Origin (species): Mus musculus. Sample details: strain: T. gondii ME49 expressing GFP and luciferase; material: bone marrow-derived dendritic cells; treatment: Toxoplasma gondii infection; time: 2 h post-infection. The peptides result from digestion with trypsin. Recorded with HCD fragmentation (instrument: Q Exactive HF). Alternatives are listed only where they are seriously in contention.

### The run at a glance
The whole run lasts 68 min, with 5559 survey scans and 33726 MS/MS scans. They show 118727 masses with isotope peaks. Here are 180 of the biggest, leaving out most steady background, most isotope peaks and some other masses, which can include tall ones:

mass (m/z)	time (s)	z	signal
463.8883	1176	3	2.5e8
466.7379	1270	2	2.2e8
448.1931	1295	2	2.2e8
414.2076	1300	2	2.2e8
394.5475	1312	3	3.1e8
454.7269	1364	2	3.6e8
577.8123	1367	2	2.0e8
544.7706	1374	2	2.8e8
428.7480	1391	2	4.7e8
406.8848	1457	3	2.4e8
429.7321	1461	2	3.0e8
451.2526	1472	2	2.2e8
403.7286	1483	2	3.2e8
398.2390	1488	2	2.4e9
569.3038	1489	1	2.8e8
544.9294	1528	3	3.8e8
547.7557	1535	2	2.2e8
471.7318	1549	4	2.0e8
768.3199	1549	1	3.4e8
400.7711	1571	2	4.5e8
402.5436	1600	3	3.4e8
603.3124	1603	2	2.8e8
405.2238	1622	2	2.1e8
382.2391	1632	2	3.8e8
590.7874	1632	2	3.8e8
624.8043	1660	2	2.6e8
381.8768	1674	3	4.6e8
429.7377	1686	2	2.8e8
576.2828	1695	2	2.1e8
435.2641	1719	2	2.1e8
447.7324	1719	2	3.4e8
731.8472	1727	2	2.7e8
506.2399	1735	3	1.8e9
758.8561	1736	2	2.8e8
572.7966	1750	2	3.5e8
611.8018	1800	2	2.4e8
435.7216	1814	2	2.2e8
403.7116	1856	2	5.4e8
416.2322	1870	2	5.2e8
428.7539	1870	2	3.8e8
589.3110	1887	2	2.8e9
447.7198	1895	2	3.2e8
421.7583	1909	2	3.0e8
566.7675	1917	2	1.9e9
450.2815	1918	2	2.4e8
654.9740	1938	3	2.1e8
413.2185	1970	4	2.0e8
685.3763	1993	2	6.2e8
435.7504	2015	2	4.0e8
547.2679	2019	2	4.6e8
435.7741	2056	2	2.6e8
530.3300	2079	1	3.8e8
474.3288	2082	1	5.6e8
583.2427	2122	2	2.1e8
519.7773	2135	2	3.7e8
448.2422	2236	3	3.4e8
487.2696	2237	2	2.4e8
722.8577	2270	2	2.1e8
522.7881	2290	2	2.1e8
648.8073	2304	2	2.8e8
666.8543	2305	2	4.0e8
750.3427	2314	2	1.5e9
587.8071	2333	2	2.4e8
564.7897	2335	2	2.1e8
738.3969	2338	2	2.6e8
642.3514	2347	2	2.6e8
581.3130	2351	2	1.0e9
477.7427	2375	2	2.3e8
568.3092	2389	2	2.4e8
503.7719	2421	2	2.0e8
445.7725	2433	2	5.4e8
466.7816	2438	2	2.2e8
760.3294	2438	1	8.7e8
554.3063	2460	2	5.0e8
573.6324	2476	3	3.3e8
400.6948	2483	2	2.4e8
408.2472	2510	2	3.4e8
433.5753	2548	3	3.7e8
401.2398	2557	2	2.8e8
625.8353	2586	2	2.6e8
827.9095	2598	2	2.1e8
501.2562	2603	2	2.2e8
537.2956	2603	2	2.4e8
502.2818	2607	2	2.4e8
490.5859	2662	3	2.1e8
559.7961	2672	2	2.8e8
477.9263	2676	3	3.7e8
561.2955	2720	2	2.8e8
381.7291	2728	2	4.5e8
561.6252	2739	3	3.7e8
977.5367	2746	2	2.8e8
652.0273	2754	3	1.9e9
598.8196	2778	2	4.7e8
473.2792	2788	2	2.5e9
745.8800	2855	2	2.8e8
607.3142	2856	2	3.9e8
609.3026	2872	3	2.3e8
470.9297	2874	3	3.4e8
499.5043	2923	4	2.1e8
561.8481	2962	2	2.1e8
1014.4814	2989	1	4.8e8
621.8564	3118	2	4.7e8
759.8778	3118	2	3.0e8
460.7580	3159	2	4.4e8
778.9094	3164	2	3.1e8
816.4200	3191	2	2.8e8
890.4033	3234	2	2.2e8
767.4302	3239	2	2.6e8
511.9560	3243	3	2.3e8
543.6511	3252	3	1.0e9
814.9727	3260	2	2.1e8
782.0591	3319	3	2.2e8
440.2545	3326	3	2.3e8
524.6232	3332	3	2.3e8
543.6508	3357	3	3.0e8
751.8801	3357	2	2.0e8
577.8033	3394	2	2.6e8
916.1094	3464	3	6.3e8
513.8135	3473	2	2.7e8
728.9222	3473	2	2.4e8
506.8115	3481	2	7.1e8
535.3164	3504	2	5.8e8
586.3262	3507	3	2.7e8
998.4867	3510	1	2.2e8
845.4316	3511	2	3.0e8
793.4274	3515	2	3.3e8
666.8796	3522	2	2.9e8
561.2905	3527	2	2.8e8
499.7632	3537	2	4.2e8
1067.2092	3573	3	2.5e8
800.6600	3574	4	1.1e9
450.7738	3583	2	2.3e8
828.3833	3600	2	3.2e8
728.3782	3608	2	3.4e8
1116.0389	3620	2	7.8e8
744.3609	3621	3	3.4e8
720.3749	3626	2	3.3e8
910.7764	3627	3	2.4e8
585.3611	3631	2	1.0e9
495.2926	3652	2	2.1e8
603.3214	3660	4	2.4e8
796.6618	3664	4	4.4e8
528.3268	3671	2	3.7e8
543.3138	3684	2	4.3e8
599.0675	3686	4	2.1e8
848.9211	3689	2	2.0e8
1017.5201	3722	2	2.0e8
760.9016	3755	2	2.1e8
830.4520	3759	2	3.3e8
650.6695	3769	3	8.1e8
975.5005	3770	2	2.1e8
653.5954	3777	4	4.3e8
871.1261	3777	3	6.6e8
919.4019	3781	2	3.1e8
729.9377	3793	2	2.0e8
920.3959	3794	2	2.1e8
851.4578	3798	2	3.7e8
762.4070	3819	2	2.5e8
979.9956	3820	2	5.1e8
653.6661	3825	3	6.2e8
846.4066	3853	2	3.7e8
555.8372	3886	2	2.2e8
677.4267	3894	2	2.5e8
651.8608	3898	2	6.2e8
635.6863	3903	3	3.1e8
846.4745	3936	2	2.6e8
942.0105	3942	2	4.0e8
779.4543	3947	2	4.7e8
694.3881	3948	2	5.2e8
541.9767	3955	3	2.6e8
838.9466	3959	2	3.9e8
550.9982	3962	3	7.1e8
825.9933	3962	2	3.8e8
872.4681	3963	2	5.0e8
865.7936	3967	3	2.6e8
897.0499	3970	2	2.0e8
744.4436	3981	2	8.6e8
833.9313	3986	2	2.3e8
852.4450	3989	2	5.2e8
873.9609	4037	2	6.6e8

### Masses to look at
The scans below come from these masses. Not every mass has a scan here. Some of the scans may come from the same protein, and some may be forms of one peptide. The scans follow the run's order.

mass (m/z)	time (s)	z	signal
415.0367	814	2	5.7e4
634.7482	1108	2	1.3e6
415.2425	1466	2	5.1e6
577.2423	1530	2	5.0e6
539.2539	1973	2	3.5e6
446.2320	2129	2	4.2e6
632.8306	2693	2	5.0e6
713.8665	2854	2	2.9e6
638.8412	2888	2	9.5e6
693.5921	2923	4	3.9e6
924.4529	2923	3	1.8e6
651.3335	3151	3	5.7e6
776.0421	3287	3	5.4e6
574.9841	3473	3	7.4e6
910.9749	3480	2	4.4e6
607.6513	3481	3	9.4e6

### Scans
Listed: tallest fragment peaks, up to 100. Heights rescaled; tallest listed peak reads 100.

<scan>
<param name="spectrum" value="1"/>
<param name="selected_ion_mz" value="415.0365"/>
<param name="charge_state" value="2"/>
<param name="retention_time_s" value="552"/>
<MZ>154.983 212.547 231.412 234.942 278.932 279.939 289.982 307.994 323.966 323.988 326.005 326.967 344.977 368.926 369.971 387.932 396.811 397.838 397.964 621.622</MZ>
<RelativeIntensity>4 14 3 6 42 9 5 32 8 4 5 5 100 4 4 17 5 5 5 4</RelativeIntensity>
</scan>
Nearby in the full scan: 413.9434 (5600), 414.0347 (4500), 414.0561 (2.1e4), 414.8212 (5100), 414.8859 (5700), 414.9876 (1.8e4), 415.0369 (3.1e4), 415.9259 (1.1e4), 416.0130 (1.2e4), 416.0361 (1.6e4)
Ion assignments: none made
Candidate: no reliable match

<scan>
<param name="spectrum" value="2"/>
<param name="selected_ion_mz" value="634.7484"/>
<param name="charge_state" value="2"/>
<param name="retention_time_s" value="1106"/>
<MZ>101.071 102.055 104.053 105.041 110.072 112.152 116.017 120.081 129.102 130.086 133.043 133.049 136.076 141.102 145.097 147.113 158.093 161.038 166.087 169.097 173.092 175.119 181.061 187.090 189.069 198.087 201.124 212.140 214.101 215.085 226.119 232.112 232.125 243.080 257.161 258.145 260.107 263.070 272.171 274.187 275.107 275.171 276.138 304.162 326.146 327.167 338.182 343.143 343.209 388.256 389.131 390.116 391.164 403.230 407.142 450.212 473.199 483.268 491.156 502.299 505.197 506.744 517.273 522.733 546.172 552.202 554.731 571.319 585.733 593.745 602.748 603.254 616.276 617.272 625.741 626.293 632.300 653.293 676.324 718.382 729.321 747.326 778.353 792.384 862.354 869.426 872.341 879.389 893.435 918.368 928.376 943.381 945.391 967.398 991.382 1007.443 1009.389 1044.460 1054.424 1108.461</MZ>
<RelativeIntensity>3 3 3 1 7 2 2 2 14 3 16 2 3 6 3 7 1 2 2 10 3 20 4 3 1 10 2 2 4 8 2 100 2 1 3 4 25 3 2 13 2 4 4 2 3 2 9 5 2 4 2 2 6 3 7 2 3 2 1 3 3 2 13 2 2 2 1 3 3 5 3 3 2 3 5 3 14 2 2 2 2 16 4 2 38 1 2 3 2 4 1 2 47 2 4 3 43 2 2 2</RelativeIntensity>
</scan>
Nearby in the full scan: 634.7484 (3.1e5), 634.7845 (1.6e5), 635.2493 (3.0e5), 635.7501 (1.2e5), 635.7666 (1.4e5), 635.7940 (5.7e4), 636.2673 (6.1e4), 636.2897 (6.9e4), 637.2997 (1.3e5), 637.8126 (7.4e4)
Ion assignments: {"y1 +R": 175.119, "y2 +V": 274.187, "y3 +E": 403.230, "y4 +N": 517.273, "y5 +D": 632.300, "y6 +D": 747.326, "y7 +D": 862.354, "y8 +M[Oxidation]": 1009.389, "y8++": 505.197, "y9 +V": 1108.461, "y9++": 554.731, "b2 +C[Carbamidomethyl]V": 260.107, "b3 +M[Oxidation]": 407.142, "y1-NH3": 158.093, "y2-NH3": 257.161, "y6-H2O": 729.321, "y8-CH4SO": 945.391, "y8-H2O": 991.382, "y8-CH4SO++": 473.199, "y9-CH4SO": 1044.460, "y9-CH4SO++": 522.733, "b3-CH4SO": 343.143, "b3-H2O": 389.131, "a1": 133.043, "a2": 232.112, "p-CH4SO++": 602.748, "p-H2O++": 625.741, "int M[Oxidation]D": 263.070, "immonium E": 102.055, "immonium M": 104.053, "p-CH4SO++ iso1": 603.254}
Candidate: C[Carbamidomethyl]VM[Oxidation]DDDNEVR [0.99]
Protein: Coatomer subunit gamma-1 (Copg1, Q9QZE5)

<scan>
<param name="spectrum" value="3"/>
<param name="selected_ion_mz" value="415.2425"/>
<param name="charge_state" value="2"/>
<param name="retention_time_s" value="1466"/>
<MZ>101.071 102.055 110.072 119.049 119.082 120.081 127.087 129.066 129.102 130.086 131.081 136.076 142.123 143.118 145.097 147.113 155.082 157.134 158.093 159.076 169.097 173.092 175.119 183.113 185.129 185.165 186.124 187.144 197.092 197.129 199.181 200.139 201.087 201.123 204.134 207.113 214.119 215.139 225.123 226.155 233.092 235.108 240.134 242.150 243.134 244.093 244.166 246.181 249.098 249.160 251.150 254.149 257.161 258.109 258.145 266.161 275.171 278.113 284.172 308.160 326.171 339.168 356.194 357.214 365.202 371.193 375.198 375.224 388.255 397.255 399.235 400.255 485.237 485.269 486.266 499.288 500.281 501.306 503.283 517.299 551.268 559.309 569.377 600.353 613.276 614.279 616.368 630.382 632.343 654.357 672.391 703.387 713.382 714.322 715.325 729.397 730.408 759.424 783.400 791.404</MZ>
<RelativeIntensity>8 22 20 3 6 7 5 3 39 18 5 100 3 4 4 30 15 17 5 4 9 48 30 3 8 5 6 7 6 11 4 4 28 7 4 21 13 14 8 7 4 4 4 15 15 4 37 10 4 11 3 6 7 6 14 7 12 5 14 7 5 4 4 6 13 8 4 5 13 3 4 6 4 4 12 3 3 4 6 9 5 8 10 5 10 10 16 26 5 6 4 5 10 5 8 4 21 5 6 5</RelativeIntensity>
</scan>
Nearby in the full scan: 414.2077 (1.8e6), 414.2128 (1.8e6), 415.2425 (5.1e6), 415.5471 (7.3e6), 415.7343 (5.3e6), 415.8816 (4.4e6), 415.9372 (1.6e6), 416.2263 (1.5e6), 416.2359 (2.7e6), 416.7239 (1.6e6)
Ion assignments: {"y1 +K": 147.113, "y2 +V": 246.181, "y3 +E": 375.224, "y4 +Q": 503.283, "y5 +L": 616.368, "y6 +N": 730.408, "b2 +VN": 214.119, "y1-H2O": 129.102, "y1-NH3": 130.086, "y3-H2O": 357.214, "y4-H2O": 485.269, "y6-NH3": 713.382, "b2-NH3": 197.092, "a2": 186.124, "immonium Q": 101.071, "immonium E": 102.055}
Candidate: VNLQEVK [0.90]
Protein: WD repeat-containing protein 11 (Wdr11, Q8K1X1)
Further peaks fit a co-eluting peptide: AELEIQK [z=2] - b2 201.087, y2 275.171, y3 388.255, y4 517.299, y5 630.382, y6 759.424

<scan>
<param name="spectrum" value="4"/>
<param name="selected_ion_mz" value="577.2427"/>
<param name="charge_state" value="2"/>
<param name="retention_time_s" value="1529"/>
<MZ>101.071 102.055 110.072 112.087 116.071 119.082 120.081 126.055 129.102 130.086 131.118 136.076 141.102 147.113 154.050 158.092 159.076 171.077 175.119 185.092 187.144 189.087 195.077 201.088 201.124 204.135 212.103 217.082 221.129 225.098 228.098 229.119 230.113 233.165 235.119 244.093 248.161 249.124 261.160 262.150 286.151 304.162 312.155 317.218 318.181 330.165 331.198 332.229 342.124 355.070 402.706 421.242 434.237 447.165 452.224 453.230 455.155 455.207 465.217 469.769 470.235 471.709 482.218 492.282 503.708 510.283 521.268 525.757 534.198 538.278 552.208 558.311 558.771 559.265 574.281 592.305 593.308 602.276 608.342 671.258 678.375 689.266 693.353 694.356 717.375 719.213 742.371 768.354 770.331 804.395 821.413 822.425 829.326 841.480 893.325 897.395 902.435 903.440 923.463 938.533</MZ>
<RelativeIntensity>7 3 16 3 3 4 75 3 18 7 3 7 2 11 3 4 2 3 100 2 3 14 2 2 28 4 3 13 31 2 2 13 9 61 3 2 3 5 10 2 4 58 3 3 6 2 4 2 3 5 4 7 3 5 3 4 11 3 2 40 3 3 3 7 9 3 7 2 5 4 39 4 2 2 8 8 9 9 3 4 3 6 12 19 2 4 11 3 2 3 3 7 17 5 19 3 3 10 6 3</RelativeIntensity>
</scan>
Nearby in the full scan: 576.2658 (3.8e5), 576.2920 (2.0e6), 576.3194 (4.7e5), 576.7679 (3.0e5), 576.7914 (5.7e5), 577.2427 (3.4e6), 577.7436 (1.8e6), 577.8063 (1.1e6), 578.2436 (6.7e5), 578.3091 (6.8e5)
Ion assignments: {"y1 +R": 175.119, "y2 +E": 304.162, "y3 +C[Trioxidation]": 455.155, "y4 +P": 552.208, "y5 +H": 689.266, "y7 +GM[Oxidation]": 893.325, "y7++": 447.165, "y8++ +L": 503.708, "b2 +FL": 261.160, "b3 +G": 318.181, "b4 +M[Oxidation]": 465.217, "b5 +H": 602.276, "y1-NH3": 158.092, "y2-H2O": 286.151, "y4-H2O": 534.198, "y5-H2O": 671.258, "y7-CH4SO": 829.326, "y8-CH4SO++": 471.709, "b5-CH4SO": 538.278, "a2": 233.165, "a5": 574.281, "int HP": 235.119, "int GM[Oxidation]H": 342.124, "int LGM[Oxidation]H": 455.207, "immonium E": 102.055, "immonium H": 110.072, "immonium R-NH3": 112.087, "immonium F": 120.081}
Candidate: FLGM[Oxidation]HPC[Trioxidation]ER [0.90]
Protein: Coatomer subunit gamma-1 (Copg1, Q9QZE5)

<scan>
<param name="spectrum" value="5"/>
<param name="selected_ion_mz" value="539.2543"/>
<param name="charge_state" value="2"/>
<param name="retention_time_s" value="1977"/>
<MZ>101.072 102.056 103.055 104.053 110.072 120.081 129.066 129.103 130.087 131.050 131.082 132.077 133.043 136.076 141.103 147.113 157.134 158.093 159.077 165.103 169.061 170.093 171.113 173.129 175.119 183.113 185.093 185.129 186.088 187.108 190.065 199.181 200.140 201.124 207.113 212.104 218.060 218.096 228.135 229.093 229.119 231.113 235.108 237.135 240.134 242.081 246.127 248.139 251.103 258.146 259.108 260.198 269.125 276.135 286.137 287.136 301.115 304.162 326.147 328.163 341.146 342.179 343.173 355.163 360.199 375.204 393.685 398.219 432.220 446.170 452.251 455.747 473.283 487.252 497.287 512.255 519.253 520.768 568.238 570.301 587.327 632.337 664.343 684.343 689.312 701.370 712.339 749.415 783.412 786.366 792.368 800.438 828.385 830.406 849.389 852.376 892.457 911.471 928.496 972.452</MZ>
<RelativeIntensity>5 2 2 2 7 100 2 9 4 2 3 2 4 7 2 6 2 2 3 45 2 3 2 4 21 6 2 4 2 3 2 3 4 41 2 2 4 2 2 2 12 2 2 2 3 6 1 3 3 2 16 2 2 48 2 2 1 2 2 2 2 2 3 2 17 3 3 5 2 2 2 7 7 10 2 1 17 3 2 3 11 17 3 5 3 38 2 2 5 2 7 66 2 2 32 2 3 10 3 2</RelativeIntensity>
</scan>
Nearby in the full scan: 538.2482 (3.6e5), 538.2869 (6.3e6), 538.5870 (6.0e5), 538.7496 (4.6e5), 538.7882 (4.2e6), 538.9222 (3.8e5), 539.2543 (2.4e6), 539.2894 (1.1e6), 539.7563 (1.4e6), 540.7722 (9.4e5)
Ion assignments: {"y1 +R": 175.119, "y2 +E": 304.162, "y3 +Q": 432.220, "y4 +S": 519.253, "y5 +L": 632.337, "y6 +C[Carbamidomethyl]": 792.368, "y7 +G": 849.389, "b2 +DL": 229.119, "b3 +G": 286.137, "b4 +C[Carbamidomethyl]": 446.170, "y1-NH3": 158.093, "y2-NH3": 287.136, "a2": 201.124, "a3": 258.146, "immonium Q": 101.072, "immonium E": 102.056, "immonium C(cam)": 133.043}
Candidate: DLGC[Carbamidomethyl]LSQER [0.99]
Protein: C-C chemokine receptor type 7 (Ccr7, P47774)
Further peaks fit a co-eluting peptide: FQVNNLGQR [z=2] - b2 276.135, y3 360.199, b3 375.204, y4 473.283, y5 587.327, y6 701.370, y7 800.438, y8 928.496

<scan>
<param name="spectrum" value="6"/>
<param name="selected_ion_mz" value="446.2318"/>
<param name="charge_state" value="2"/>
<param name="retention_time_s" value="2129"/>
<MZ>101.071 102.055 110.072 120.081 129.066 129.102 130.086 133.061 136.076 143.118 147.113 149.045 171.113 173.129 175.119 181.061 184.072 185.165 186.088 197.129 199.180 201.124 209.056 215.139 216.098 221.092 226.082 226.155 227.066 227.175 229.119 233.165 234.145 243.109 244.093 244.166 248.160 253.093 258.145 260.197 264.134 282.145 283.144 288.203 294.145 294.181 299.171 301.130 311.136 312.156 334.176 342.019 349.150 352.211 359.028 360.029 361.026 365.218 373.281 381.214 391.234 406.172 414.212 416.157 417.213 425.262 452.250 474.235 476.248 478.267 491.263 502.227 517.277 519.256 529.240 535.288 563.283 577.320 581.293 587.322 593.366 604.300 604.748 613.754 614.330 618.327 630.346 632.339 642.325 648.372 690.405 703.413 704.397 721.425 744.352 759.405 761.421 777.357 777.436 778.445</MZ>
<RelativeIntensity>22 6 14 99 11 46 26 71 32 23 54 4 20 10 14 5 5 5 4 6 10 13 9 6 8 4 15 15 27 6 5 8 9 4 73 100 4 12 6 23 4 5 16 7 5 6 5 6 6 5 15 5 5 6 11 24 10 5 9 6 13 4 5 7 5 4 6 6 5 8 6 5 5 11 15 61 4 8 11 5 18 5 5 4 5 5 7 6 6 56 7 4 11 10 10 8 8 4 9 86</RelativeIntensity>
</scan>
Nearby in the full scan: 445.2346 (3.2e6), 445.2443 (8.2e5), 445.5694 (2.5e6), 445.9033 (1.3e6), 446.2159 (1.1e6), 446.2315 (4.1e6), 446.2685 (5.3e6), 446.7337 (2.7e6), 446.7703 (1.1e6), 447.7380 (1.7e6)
Ion assignments: {"y1 +K": 147.113, "y2 +P": 244.166, "y3 +F": 391.234, "y4 +S": 478.267, "y5 +G": 535.288, "y6 +L": 648.372, "b2 +DQ": 244.093, "y1-H2O": 129.102, "y1-NH3": 130.086, "y2-H2O": 226.155, "y5-H2O": 517.277, "y7-NH3": 759.405, "b2-H2O": 226.082, "b2-NH3": 227.066, "a2": 216.098, "int LGS": 258.145, "immonium Q": 101.071, "immonium F": 120.081}
Candidate: DQLGSFPK [0.99]
Protein: Toll-like receptor 2 (Tlr2, Q9QUN7)
Further peaks fit a co-eluting peptide: IGQGYLIK [z=2] - b2 171.113, y2 260.197, b3 299.171, y3 373.281, b5 519.256, y5 593.366, b6 632.339, y6 721.425, y7 778.445

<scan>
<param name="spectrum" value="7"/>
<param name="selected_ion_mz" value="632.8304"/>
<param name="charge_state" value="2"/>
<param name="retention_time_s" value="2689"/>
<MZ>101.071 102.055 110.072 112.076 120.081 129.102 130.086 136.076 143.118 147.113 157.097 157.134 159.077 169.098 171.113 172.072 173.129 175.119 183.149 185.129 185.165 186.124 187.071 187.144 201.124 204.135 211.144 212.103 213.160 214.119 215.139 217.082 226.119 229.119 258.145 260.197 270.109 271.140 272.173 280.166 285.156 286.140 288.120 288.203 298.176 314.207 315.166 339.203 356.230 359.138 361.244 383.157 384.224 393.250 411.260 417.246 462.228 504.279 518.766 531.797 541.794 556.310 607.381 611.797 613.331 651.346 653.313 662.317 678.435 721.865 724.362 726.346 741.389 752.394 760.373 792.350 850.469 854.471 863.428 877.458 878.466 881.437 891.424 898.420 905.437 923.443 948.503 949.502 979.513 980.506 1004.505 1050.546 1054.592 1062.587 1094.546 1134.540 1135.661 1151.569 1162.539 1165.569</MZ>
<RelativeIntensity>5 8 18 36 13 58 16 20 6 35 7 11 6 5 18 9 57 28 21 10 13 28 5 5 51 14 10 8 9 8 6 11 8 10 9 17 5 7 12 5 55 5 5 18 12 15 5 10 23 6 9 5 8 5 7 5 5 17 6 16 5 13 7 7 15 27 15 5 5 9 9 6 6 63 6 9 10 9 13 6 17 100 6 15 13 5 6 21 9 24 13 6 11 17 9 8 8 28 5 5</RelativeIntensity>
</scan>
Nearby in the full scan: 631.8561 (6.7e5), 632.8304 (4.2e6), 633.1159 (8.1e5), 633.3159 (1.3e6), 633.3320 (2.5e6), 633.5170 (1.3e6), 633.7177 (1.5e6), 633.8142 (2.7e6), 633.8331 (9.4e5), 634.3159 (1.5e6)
Ion assignments: {"y1 +R": 175.119, "y2 +I": 288.203, "y3 +E": 417.246, "y4 +S": 504.279, "y5 +F": 651.346, "y6 +T": 752.394, "y7 +E": 881.437, "y8 +V": 980.506, "y9 +N": 1094.546, "y10 +G": 1151.569, "b2 +IG": 171.113, "b3 +N": 285.156, "b4 +V": 384.224, "y7-H2O": 863.428, "y10-NH3": 1134.540, "a2": 143.118, "a4": 356.230, "int GNV": 271.140, "immonium E": 102.055, "immonium F": 120.081}
Candidate: IGNVETFSEIR [0.99]
Protein: Toll-like receptor 2 (Tlr2, Q9QUN7)

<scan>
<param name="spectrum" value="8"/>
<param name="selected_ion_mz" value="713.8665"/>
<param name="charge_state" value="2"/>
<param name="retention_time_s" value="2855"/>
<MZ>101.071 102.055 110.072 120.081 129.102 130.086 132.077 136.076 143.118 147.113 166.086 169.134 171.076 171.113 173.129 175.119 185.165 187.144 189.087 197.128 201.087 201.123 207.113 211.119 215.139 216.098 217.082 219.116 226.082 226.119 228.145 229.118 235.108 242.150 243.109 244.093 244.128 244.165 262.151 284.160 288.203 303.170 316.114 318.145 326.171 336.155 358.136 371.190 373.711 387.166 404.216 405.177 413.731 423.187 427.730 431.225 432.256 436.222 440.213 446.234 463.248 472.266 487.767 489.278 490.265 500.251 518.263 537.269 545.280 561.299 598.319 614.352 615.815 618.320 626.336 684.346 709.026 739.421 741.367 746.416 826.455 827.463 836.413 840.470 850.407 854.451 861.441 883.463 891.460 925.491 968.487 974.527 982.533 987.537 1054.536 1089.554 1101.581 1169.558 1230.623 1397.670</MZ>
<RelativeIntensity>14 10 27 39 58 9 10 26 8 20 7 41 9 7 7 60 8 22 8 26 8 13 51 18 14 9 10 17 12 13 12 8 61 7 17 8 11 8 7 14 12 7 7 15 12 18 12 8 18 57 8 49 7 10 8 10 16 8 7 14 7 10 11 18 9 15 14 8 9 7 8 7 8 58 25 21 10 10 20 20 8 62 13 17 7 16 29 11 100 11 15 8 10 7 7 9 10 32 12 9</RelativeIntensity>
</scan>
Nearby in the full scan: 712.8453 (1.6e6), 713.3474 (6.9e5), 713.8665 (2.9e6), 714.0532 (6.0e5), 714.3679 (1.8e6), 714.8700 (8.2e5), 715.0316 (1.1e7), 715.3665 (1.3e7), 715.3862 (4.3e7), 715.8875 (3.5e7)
Ion assignments: {"y1 +K": 147.113, "y4 +AAM[Oxidation]": 436.222, "y5 +T": 537.269, "y9": 891.460, "y9++": 446.234, "b2 +SF": 235.108, "b3 +T": 336.155, "b4 +S": 423.187, "y1-H2O": 129.102, "y1-NH3": 130.086, "y9-CH4SO": 827.463, "b3-H2O": 318.145, "b4-H2O": 405.177, "b5-H2O": 518.263, "a2": 207.113, "int TAA-H2O": 226.119, "int TAA": 244.128, "immonium F": 120.081}
Candidate: SFTSIPSGLTAAM[Oxidation]K [0.99]
Protein: Toll-like receptor 2 (Tlr2, Q9QUN7)

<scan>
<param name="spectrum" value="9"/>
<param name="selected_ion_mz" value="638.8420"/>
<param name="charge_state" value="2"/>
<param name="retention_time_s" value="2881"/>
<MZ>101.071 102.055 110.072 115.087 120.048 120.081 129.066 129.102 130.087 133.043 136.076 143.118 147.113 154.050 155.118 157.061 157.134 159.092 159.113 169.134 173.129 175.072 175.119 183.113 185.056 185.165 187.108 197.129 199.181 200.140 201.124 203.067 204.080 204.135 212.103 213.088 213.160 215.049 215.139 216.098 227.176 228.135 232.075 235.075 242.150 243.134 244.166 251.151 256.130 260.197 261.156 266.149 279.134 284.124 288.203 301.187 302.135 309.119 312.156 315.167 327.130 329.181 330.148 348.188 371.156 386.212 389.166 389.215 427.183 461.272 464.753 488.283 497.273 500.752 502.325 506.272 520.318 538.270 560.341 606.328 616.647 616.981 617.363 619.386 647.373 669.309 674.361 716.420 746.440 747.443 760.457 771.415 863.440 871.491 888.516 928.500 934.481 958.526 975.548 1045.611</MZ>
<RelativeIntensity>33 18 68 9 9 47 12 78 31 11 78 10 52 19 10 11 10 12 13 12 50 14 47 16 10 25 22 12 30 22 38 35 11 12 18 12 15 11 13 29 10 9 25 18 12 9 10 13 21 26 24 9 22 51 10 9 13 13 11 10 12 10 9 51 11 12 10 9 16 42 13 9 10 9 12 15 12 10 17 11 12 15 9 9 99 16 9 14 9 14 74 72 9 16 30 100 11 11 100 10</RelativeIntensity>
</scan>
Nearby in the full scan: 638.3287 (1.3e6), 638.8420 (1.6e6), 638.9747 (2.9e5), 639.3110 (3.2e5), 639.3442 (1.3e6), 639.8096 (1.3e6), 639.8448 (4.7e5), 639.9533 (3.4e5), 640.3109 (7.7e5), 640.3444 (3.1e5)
Ion assignments: {"y1 +K": 147.113, "y2 +L": 260.197, "y4 +LM[Oxidation]": 520.318, "y5 +V": 619.386, "y6 +Q": 747.443, "y9 +ANL": 1045.611, "b2 +AC[Carbamidomethyl]": 232.075, "y1-H2O": 129.102, "y1-NH3": 130.087, "a2": 204.080, "immonium Q": 101.071, "immonium C(cam)": 133.043}
Candidate: AC[Carbamidomethyl]ANLQVLM[Oxidation]LK [0.90]
Protein: a variant or close relative of Toll-like receptor 2 (Tlr2, Q9QUN7)

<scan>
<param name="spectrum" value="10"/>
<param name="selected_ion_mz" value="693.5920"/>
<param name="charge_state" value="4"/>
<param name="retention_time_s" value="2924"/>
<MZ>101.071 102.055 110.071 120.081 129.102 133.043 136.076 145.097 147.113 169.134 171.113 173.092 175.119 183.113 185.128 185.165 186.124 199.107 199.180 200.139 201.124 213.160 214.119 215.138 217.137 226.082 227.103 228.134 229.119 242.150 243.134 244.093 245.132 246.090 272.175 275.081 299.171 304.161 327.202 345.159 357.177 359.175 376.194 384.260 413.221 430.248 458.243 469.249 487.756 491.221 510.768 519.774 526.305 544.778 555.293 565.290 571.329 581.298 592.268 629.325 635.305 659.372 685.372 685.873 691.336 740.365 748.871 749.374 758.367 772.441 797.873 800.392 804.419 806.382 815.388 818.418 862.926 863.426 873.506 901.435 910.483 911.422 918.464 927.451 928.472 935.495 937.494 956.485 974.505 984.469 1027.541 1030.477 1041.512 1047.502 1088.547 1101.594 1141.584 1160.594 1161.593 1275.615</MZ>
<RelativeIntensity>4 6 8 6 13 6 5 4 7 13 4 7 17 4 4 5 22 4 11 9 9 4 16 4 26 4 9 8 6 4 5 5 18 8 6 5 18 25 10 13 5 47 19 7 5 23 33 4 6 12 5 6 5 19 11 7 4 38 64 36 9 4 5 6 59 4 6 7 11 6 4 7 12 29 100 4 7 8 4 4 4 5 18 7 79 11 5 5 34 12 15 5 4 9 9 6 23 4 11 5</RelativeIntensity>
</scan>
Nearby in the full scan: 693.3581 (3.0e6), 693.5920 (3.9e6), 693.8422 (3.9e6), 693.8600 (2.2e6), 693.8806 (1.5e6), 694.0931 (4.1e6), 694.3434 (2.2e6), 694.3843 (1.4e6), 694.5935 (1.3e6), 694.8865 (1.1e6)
Ion assignments: {"y1 +R": 175.119, "y3 +SN": 376.194, "y4 +D": 491.221, "y5 +T": 592.268, "y6 +V": 691.336, "y7 +L": 804.419, "y8 +N": 918.464, "y9 +E": 1047.502, "y10 +L": 1160.594, "y11 +D": 1275.615, "b2 +VA": 171.113, "b9": 937.494, "b9++": 469.249, "b10++ +T": 519.774, "b11++ +A": 555.293, "b12++ +C[Carbamidomethyl]": 635.305, "b14++ +NL": 748.871, "b15++ +D": 806.382, "b16++ +L": 862.926, "b17++ +E": 927.451, "b18++ +N": 984.469, "y8-NH3": 901.435, "y9-NH3": 1030.477, "b5-H2O": 565.290, "b7-H2O": 749.374, "b10-H2O++": 510.768, "b15-NH3++": 797.873, "int NLV": 327.202, "int LEN": 357.177, "immonium E": 102.055, "immonium H": 110.071, "immonium C(cam)": 133.043, "b16++ iso1": 863.426}
Candidate: VAM[Oxidation]KHPSAVTAC[Carbamidomethyl]NLDLENLVTDSNR [0.99]
Protein: Coatomer subunit gamma-1 (Copg1, Q9QZE5)
Further peaks fit a co-eluting peptide: TALNNTLDLANVK [z=2] - y1 147.113, b2 173.092, y6 659.372, y8 873.506, b10 1027.541, y10 1101.594, b11 1141.584

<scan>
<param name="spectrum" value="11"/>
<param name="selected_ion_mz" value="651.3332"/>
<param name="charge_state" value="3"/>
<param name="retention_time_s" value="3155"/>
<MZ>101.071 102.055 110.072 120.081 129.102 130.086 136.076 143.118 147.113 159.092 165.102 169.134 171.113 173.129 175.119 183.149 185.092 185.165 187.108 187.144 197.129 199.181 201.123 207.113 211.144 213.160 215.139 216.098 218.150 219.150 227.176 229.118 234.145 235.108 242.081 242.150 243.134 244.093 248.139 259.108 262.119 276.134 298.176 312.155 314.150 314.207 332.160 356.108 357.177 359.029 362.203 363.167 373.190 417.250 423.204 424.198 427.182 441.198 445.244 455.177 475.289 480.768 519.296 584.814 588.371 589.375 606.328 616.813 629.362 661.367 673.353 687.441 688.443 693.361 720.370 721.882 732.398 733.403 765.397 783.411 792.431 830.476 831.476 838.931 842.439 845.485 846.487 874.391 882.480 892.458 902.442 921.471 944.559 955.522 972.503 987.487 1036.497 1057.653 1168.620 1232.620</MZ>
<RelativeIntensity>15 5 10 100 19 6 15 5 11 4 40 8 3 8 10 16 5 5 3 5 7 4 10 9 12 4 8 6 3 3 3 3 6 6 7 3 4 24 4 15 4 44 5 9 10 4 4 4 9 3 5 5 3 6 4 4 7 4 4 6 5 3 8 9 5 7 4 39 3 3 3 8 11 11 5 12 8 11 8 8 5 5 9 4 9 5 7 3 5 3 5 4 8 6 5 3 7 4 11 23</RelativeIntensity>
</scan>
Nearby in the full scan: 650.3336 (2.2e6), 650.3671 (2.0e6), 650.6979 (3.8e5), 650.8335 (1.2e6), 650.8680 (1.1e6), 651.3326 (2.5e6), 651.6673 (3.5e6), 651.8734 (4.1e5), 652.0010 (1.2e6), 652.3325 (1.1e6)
Ion assignments: {"y1 +K": 147.113, "y4 +PM[Oxidation]K": 519.296, "y5 +S": 606.328, "y6 +S": 693.361, "y7 +V": 792.431, "y8 +E": 921.471, "y9 +D": 1036.497, "y11 +PV": 1232.620, "y11++": 616.813, "y12++ +L": 673.353, "y13++ +P": 721.882, "y14++ +S": 765.397, "y15++ +F": 838.931, "b2 +FQ": 276.134, "b3 +F": 423.204, "b6 +SPL": 720.370, "y1-H2O": 129.102, "y1-NH3": 130.086, "y6-CH4SO": 629.362, "y9-CH4SO": 972.503, "y11-CH4SO": 1168.620, "y11-CH4SO++": 584.814, "y14-CH4SO++": 733.403, "b2-NH3": 259.108, "a2": 248.139, "int SPL": 298.176, "int PVD": 312.155, "int FSP-H2O": 314.150, "int FSP": 332.160, "int QFS": 363.167, "int PM[Oxidation]K": 373.190, "int PVDE": 441.198, "int FSPL": 445.244, "immonium Q": 101.071, "immonium E": 102.055, "immonium F": 120.081}
Candidate: FQFSPLPVDEVSSPM[Oxidation]KK [0.99]
Protein: Toll-like receptor 2 (Tlr2, Q9QUN7)
Further peaks fit a co-eluting peptide: RQEVISELLVTEAAHVR [z=3] - y1 175.119, y7 783.411, b7 842.439, y8 882.480, b8 955.522

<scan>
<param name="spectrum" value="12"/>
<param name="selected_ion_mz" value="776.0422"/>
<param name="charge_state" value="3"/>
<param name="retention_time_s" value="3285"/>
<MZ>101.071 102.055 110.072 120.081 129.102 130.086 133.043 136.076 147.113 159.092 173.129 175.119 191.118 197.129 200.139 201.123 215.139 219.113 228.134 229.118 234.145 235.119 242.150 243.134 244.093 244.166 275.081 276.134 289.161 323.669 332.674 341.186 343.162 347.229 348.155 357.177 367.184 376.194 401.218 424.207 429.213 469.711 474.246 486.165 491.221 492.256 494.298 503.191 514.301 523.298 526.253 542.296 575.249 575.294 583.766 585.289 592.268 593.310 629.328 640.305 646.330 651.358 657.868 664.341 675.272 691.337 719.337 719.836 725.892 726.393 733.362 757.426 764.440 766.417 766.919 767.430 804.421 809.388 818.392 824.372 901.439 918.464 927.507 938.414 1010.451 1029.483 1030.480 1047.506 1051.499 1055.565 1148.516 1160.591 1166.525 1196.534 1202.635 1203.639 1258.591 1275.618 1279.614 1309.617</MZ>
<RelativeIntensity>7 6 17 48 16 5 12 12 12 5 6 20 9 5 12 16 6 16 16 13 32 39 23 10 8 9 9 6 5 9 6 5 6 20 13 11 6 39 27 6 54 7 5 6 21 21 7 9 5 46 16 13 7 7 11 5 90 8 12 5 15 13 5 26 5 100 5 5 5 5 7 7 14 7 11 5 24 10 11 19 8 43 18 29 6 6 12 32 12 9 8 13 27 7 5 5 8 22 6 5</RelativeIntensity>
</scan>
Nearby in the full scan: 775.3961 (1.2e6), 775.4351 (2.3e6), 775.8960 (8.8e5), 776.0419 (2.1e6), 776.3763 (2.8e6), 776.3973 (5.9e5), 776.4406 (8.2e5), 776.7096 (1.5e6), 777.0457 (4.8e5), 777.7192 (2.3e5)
Against scan 10, this peptide measures about 445.23 Da lighter. Recurring here: scan 10's y4, y5, y6, y7, y8, y9, y10 and y11. Moved by the same mass, divided by the ion's charge: that scan's b9 to 492.256 (b5 here), b11++ to 332.674 (b7++ here), b14++ to 526.253 (b10++ here), b15++ to 583.766 (b11++ here), b16++ to 640.305 (b12++ here).
Ion assignments: {"y1 +R": 175.119, "y2 +N": 289.161, "y3 +S": 376.194, "y4 +D": 491.221, "y5 +T": 592.268, "y6 +V": 691.337, "y7 +L": 804.421, "y8 +N": 918.464, "y9 +E": 1047.506, "y10 +L": 1160.591, "y11 +D": 1275.618, "b2 +HP": 235.119, "b5 +SAV": 492.256, "b6 +T": 593.310, "b7 +A": 664.341, "b7++": 332.674, "b8 +C[Carbamidomethyl]": 824.372, "b9 +N": 938.414, "b9++": 469.711, "b10 +L": 1051.499, "b10++": 526.253, "b11 +D": 1166.525, "b11++": 583.766, "b12 +L": 1279.614, "b12++": 640.305, "b15++ +ENL": 818.392, "y8-NH3": 901.439, "y9-NH3": 1030.480, "y11-NH3": 1258.591, "b5-H2O": 474.246, "b6-H2O": 575.294, "b7-H2O": 646.330, "b7-H2O++": 323.669, "b11-H2O": 1148.516, "b15-H2O++": 809.388, "int VT-CO": 173.129, "int NL-CO": 200.139, "int VT": 201.123, "int LE-CO": 215.139, "int NL": 228.134, "int LD": 229.118, "int LE": 243.134, "int EN": 244.093, "int C[Carbamidomethyl]N": 275.081, "int NLD": 343.162, "int LEN": 357.177, "int C[Carbamidomethyl]NLD": 503.191, "immonium E": 102.055, "immonium H": 110.072, "immonium C(cam)": 133.043}
Candidate: HPSAVTAC[Carbamidomethyl]NLDLENLVTDSNR [0.99]
Protein: Coatomer subunit gamma-1 (Copg1, Q9QZE5)

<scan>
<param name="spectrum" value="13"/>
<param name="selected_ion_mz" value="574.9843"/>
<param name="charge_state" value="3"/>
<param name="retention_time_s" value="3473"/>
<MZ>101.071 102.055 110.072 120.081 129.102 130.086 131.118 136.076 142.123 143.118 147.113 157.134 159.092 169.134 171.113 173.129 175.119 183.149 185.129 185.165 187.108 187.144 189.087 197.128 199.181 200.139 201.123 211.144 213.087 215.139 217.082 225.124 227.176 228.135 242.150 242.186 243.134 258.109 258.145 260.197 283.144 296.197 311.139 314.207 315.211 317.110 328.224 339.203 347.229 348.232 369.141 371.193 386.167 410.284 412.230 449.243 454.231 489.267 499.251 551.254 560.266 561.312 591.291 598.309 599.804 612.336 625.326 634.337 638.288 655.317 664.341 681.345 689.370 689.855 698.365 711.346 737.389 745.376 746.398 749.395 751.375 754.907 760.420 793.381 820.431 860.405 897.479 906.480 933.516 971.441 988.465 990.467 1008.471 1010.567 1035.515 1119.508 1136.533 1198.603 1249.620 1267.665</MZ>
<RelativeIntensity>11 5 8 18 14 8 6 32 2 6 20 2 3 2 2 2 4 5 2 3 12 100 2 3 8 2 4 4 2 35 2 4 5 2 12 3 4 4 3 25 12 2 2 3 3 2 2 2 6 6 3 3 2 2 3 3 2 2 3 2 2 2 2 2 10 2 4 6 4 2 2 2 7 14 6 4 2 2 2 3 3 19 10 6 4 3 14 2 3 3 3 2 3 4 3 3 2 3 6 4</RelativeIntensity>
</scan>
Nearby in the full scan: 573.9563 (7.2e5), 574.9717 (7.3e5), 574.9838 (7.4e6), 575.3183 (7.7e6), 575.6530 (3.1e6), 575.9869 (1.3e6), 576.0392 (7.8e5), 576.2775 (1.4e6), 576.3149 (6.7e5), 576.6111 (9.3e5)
Ion assignments: {"y1 +K": 147.113, "y2 +I": 260.197, "y4 +ND": 489.267, "y7 +ALS": 760.420, "y8 +H": 897.479, "y8++": 449.243, "y9 +L": 1010.567, "y11 +EQ": 1267.665, "y11++": 634.337, "y12++ +Q": 698.365, "y13++ +L": 754.907, "b2 +TL": 215.139, "b3 +L": 328.224, "y1-H2O": 129.102, "y1-NH3": 130.086, "y2-H2O": 242.186, "y11-H2O++": 625.326, "y12-NH3++": 689.855, "y13-NH3++": 746.398, "b2-H2O": 197.128, "a2": 187.144, "int AL-CO": 157.134, "int LS-CO": 173.129, "int AL": 185.129, "int LL-CO": 199.181, "int LS": 201.123, "int LL": 227.176, "int LQ": 242.150, "int QE": 258.109, "int SND": 317.110, "int LQE": 371.193, "int QEQ": 386.167, "int LQEQ": 499.251, "immonium Q": 101.071, "immonium E": 102.055, "immonium H": 110.072}
Candidate: TLLQEQLHALSNDIK [0.99]
Protein: WD repeat-containing protein 11 (Wdr11, Q8K1X1)

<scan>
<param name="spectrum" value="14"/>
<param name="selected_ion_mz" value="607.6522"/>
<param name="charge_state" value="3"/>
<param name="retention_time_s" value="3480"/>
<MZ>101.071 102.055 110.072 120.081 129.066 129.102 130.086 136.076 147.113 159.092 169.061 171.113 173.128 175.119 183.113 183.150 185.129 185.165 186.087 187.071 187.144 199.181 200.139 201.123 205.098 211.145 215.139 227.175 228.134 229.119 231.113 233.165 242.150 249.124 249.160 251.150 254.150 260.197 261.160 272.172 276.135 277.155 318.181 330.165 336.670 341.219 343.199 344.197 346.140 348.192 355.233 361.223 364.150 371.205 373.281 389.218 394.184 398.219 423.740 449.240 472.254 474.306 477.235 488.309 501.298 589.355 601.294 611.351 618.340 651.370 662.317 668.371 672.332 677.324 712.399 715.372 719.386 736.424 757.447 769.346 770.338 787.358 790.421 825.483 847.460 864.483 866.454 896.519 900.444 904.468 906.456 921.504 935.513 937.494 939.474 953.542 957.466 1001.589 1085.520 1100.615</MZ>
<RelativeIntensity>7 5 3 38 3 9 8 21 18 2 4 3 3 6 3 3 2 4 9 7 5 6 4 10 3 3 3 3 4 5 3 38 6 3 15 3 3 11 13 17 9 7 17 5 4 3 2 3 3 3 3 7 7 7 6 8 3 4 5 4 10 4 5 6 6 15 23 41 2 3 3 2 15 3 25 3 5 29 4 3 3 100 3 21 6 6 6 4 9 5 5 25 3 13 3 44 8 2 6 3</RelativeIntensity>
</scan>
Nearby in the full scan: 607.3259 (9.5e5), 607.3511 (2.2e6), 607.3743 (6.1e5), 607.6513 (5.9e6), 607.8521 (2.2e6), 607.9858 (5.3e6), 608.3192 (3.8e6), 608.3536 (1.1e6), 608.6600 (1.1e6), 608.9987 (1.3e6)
Ion assignments: {"y1 +K": 147.113, "y2 +I": 260.197, "y3 +I": 373.281, "y3++": 187.144, "y4 +D": 488.309, "y5 +T": 589.355, "y6 +F": 736.424, "y7 +Q": 864.483, "y8 +G": 921.504, "b3 +RVD": 371.205, "b4 +T": 472.254, "b5 +E": 601.294, "b6 +A": 672.332, "b6++": 336.670, "b7 +D": 787.358, "b7++": 394.184, "b8 +L": 900.444, "b9 +G": 957.466, "b10 +Q": 1085.520, "y1-H2O": 129.102, "y1-NH3": 130.086, "y7-NH3": 847.460, "y7-H2O++": 423.740, "b2-NH3++": 120.081, "b7-H2O": 769.346, "b7-NH3": 770.338, "int LG": 171.113, "int GQ": 186.087, "int AD": 187.071, "int II-CO": 199.181, "int DL-CO": 201.123, "int II": 227.175, "int DL": 229.119, "int FT-H2O": 231.113, "int FT": 249.124, "int QF": 276.135, "int TDI": 330.165, "int FTD-H2O": 346.140, "int FTD": 364.150, "int FTDI": 477.235, "immonium Q": 101.071, "immonium E": 102.055}
Candidate: RVDTEADLGQFTDIIK [0.99]
Protein: Monocyte differentiation antigen CD14 (Cd14, P10810)
Further peaks fit a co-eluting peptide: LFGALTPLEPR [z=2] - y1 175.119, b2 261.160, y2 272.172, b3 318.181, b4 389.218, y5 611.351, y6 712.399, y7 825.483, y8 896.519, y9 953.542, y10 1100.615

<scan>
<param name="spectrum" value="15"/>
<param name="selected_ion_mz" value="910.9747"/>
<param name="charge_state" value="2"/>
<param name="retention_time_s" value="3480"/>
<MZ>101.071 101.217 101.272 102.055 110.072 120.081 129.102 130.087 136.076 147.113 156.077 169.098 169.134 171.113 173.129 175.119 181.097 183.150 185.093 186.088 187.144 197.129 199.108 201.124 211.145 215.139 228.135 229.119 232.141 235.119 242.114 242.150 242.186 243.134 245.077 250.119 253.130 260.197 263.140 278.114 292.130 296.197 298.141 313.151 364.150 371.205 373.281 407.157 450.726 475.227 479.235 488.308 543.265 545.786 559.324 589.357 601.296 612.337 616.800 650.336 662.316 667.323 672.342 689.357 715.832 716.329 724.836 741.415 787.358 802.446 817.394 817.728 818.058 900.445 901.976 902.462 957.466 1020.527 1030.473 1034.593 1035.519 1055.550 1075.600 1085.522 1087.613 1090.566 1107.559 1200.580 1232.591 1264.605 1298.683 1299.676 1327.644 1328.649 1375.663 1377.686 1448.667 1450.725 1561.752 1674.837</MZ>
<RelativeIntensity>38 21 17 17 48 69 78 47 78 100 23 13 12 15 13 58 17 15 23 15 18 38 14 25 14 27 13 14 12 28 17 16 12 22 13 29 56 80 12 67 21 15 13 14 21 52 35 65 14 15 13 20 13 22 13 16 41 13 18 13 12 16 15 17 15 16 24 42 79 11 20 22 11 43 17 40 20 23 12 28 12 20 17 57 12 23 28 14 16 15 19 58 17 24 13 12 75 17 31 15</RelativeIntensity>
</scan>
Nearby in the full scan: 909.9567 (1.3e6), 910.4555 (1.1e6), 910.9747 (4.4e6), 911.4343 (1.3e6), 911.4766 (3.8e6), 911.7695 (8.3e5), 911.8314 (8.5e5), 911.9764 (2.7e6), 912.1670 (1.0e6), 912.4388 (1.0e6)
Same neutral mass as scan 14, at another charge and at about the same time. Shared peaks include scan 14's b8, b9, b10, y1, y2, y3, y4 and y5.
Ion assignments: {"y1 +K": 147.113, "y2 +I": 260.197, "y3 +I": 373.281, "y4 +D": 488.308, "y5 +T": 589.357, "y9": 1034.593, "b3 +RVD": 371.205, "b5 +TE": 601.296, "b7 +AD": 787.358, "b8 +L": 900.445, "b8++": 450.726, "b9 +G": 957.466, "b9++": 479.235, "b10 +Q": 1085.522, "b10++": 543.265, "b11 +F": 1232.591, "b11++": 616.800, "b12++ +T": 667.323, "b13 +D": 1448.667, "b13++": 724.836, "b14 +I": 1561.752, "b15 +I": 1674.837, "y1-H2O": 129.102, "y1-NH3": 130.087, "y2-H2O": 242.186, "b13-H2O++": 715.832, "b13-NH3++": 716.329, "p-H2O++": 901.976, "p-NH3++": 902.462, "int FTD": 364.150, "immonium Q": 101.071, "immonium E": 102.055, "immonium F": 120.081}
Candidate: RVDTEADLGQFTDIIK [0.99]
Protein: Monocyte differentiation antigen CD14 (Cd14, P10810)

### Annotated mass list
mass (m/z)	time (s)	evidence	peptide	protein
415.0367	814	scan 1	unknown	-
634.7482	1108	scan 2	C[Carbamidomethyl]VM[Oxidation]DDDNEVR	Copg1
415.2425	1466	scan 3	VNLQEVK	Wdr11
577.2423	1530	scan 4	FLGM[Oxidation]HPC[Trioxidation]ER	Copg1
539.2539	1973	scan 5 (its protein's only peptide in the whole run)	DLGC[Carbamidomethyl]LSQER	Ccr7 (rests on one peptide)
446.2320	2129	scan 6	DQLGSFPK	Tlr2
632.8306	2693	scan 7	IGNVETFSEIR	Tlr2
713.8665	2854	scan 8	SFTSIPSGLTAAM[Oxidation]K	Tlr2
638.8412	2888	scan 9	AC[Carbamidomethyl]ANLQVLM[Oxidation]LK	a variant or close relative of Tlr2
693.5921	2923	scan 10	VAM[Oxidation]KHPSAVTAC[Carbamidomethyl]NLDLENLVTDSNR	Copg1
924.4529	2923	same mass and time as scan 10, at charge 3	VAM[Oxidation]KHPSAVTAC[Carbamidomethyl]NLDLENLVTDSNR	Copg1
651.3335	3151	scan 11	FQFSPLPVDEVSSPM[Oxidation]KK	Tlr2
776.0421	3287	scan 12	HPSAVTAC[Carbamidomethyl]NLDLENLVTDSNR	Copg1
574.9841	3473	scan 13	TLLQEQLHALSNDIK	Wdr11
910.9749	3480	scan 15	RVDTEADLGQFTDIIK	Cd14
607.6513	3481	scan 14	RVDTEADLGQFTDIIK	Cd14

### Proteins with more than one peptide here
- Scans 2, 4, 10 and 12: 4 peptides of Coatomer subunit gamma-1 (Copg1, Q9QZE5). These scans cover residues 314-338, 516-525 and 807-815 of its 874 residues.
- Scans 3 and 13: 2 peptides of WD repeat-containing protein 11 (Wdr11, Q8K1X1). These scans cover residues 884-898 and 983-989 of its 1223 residues.
- Scans 6, 7, 8, 9 and 11: 5 peptides of Toll-like receptor 2 (Tlr2, Q9QUN7) or of its close relatives.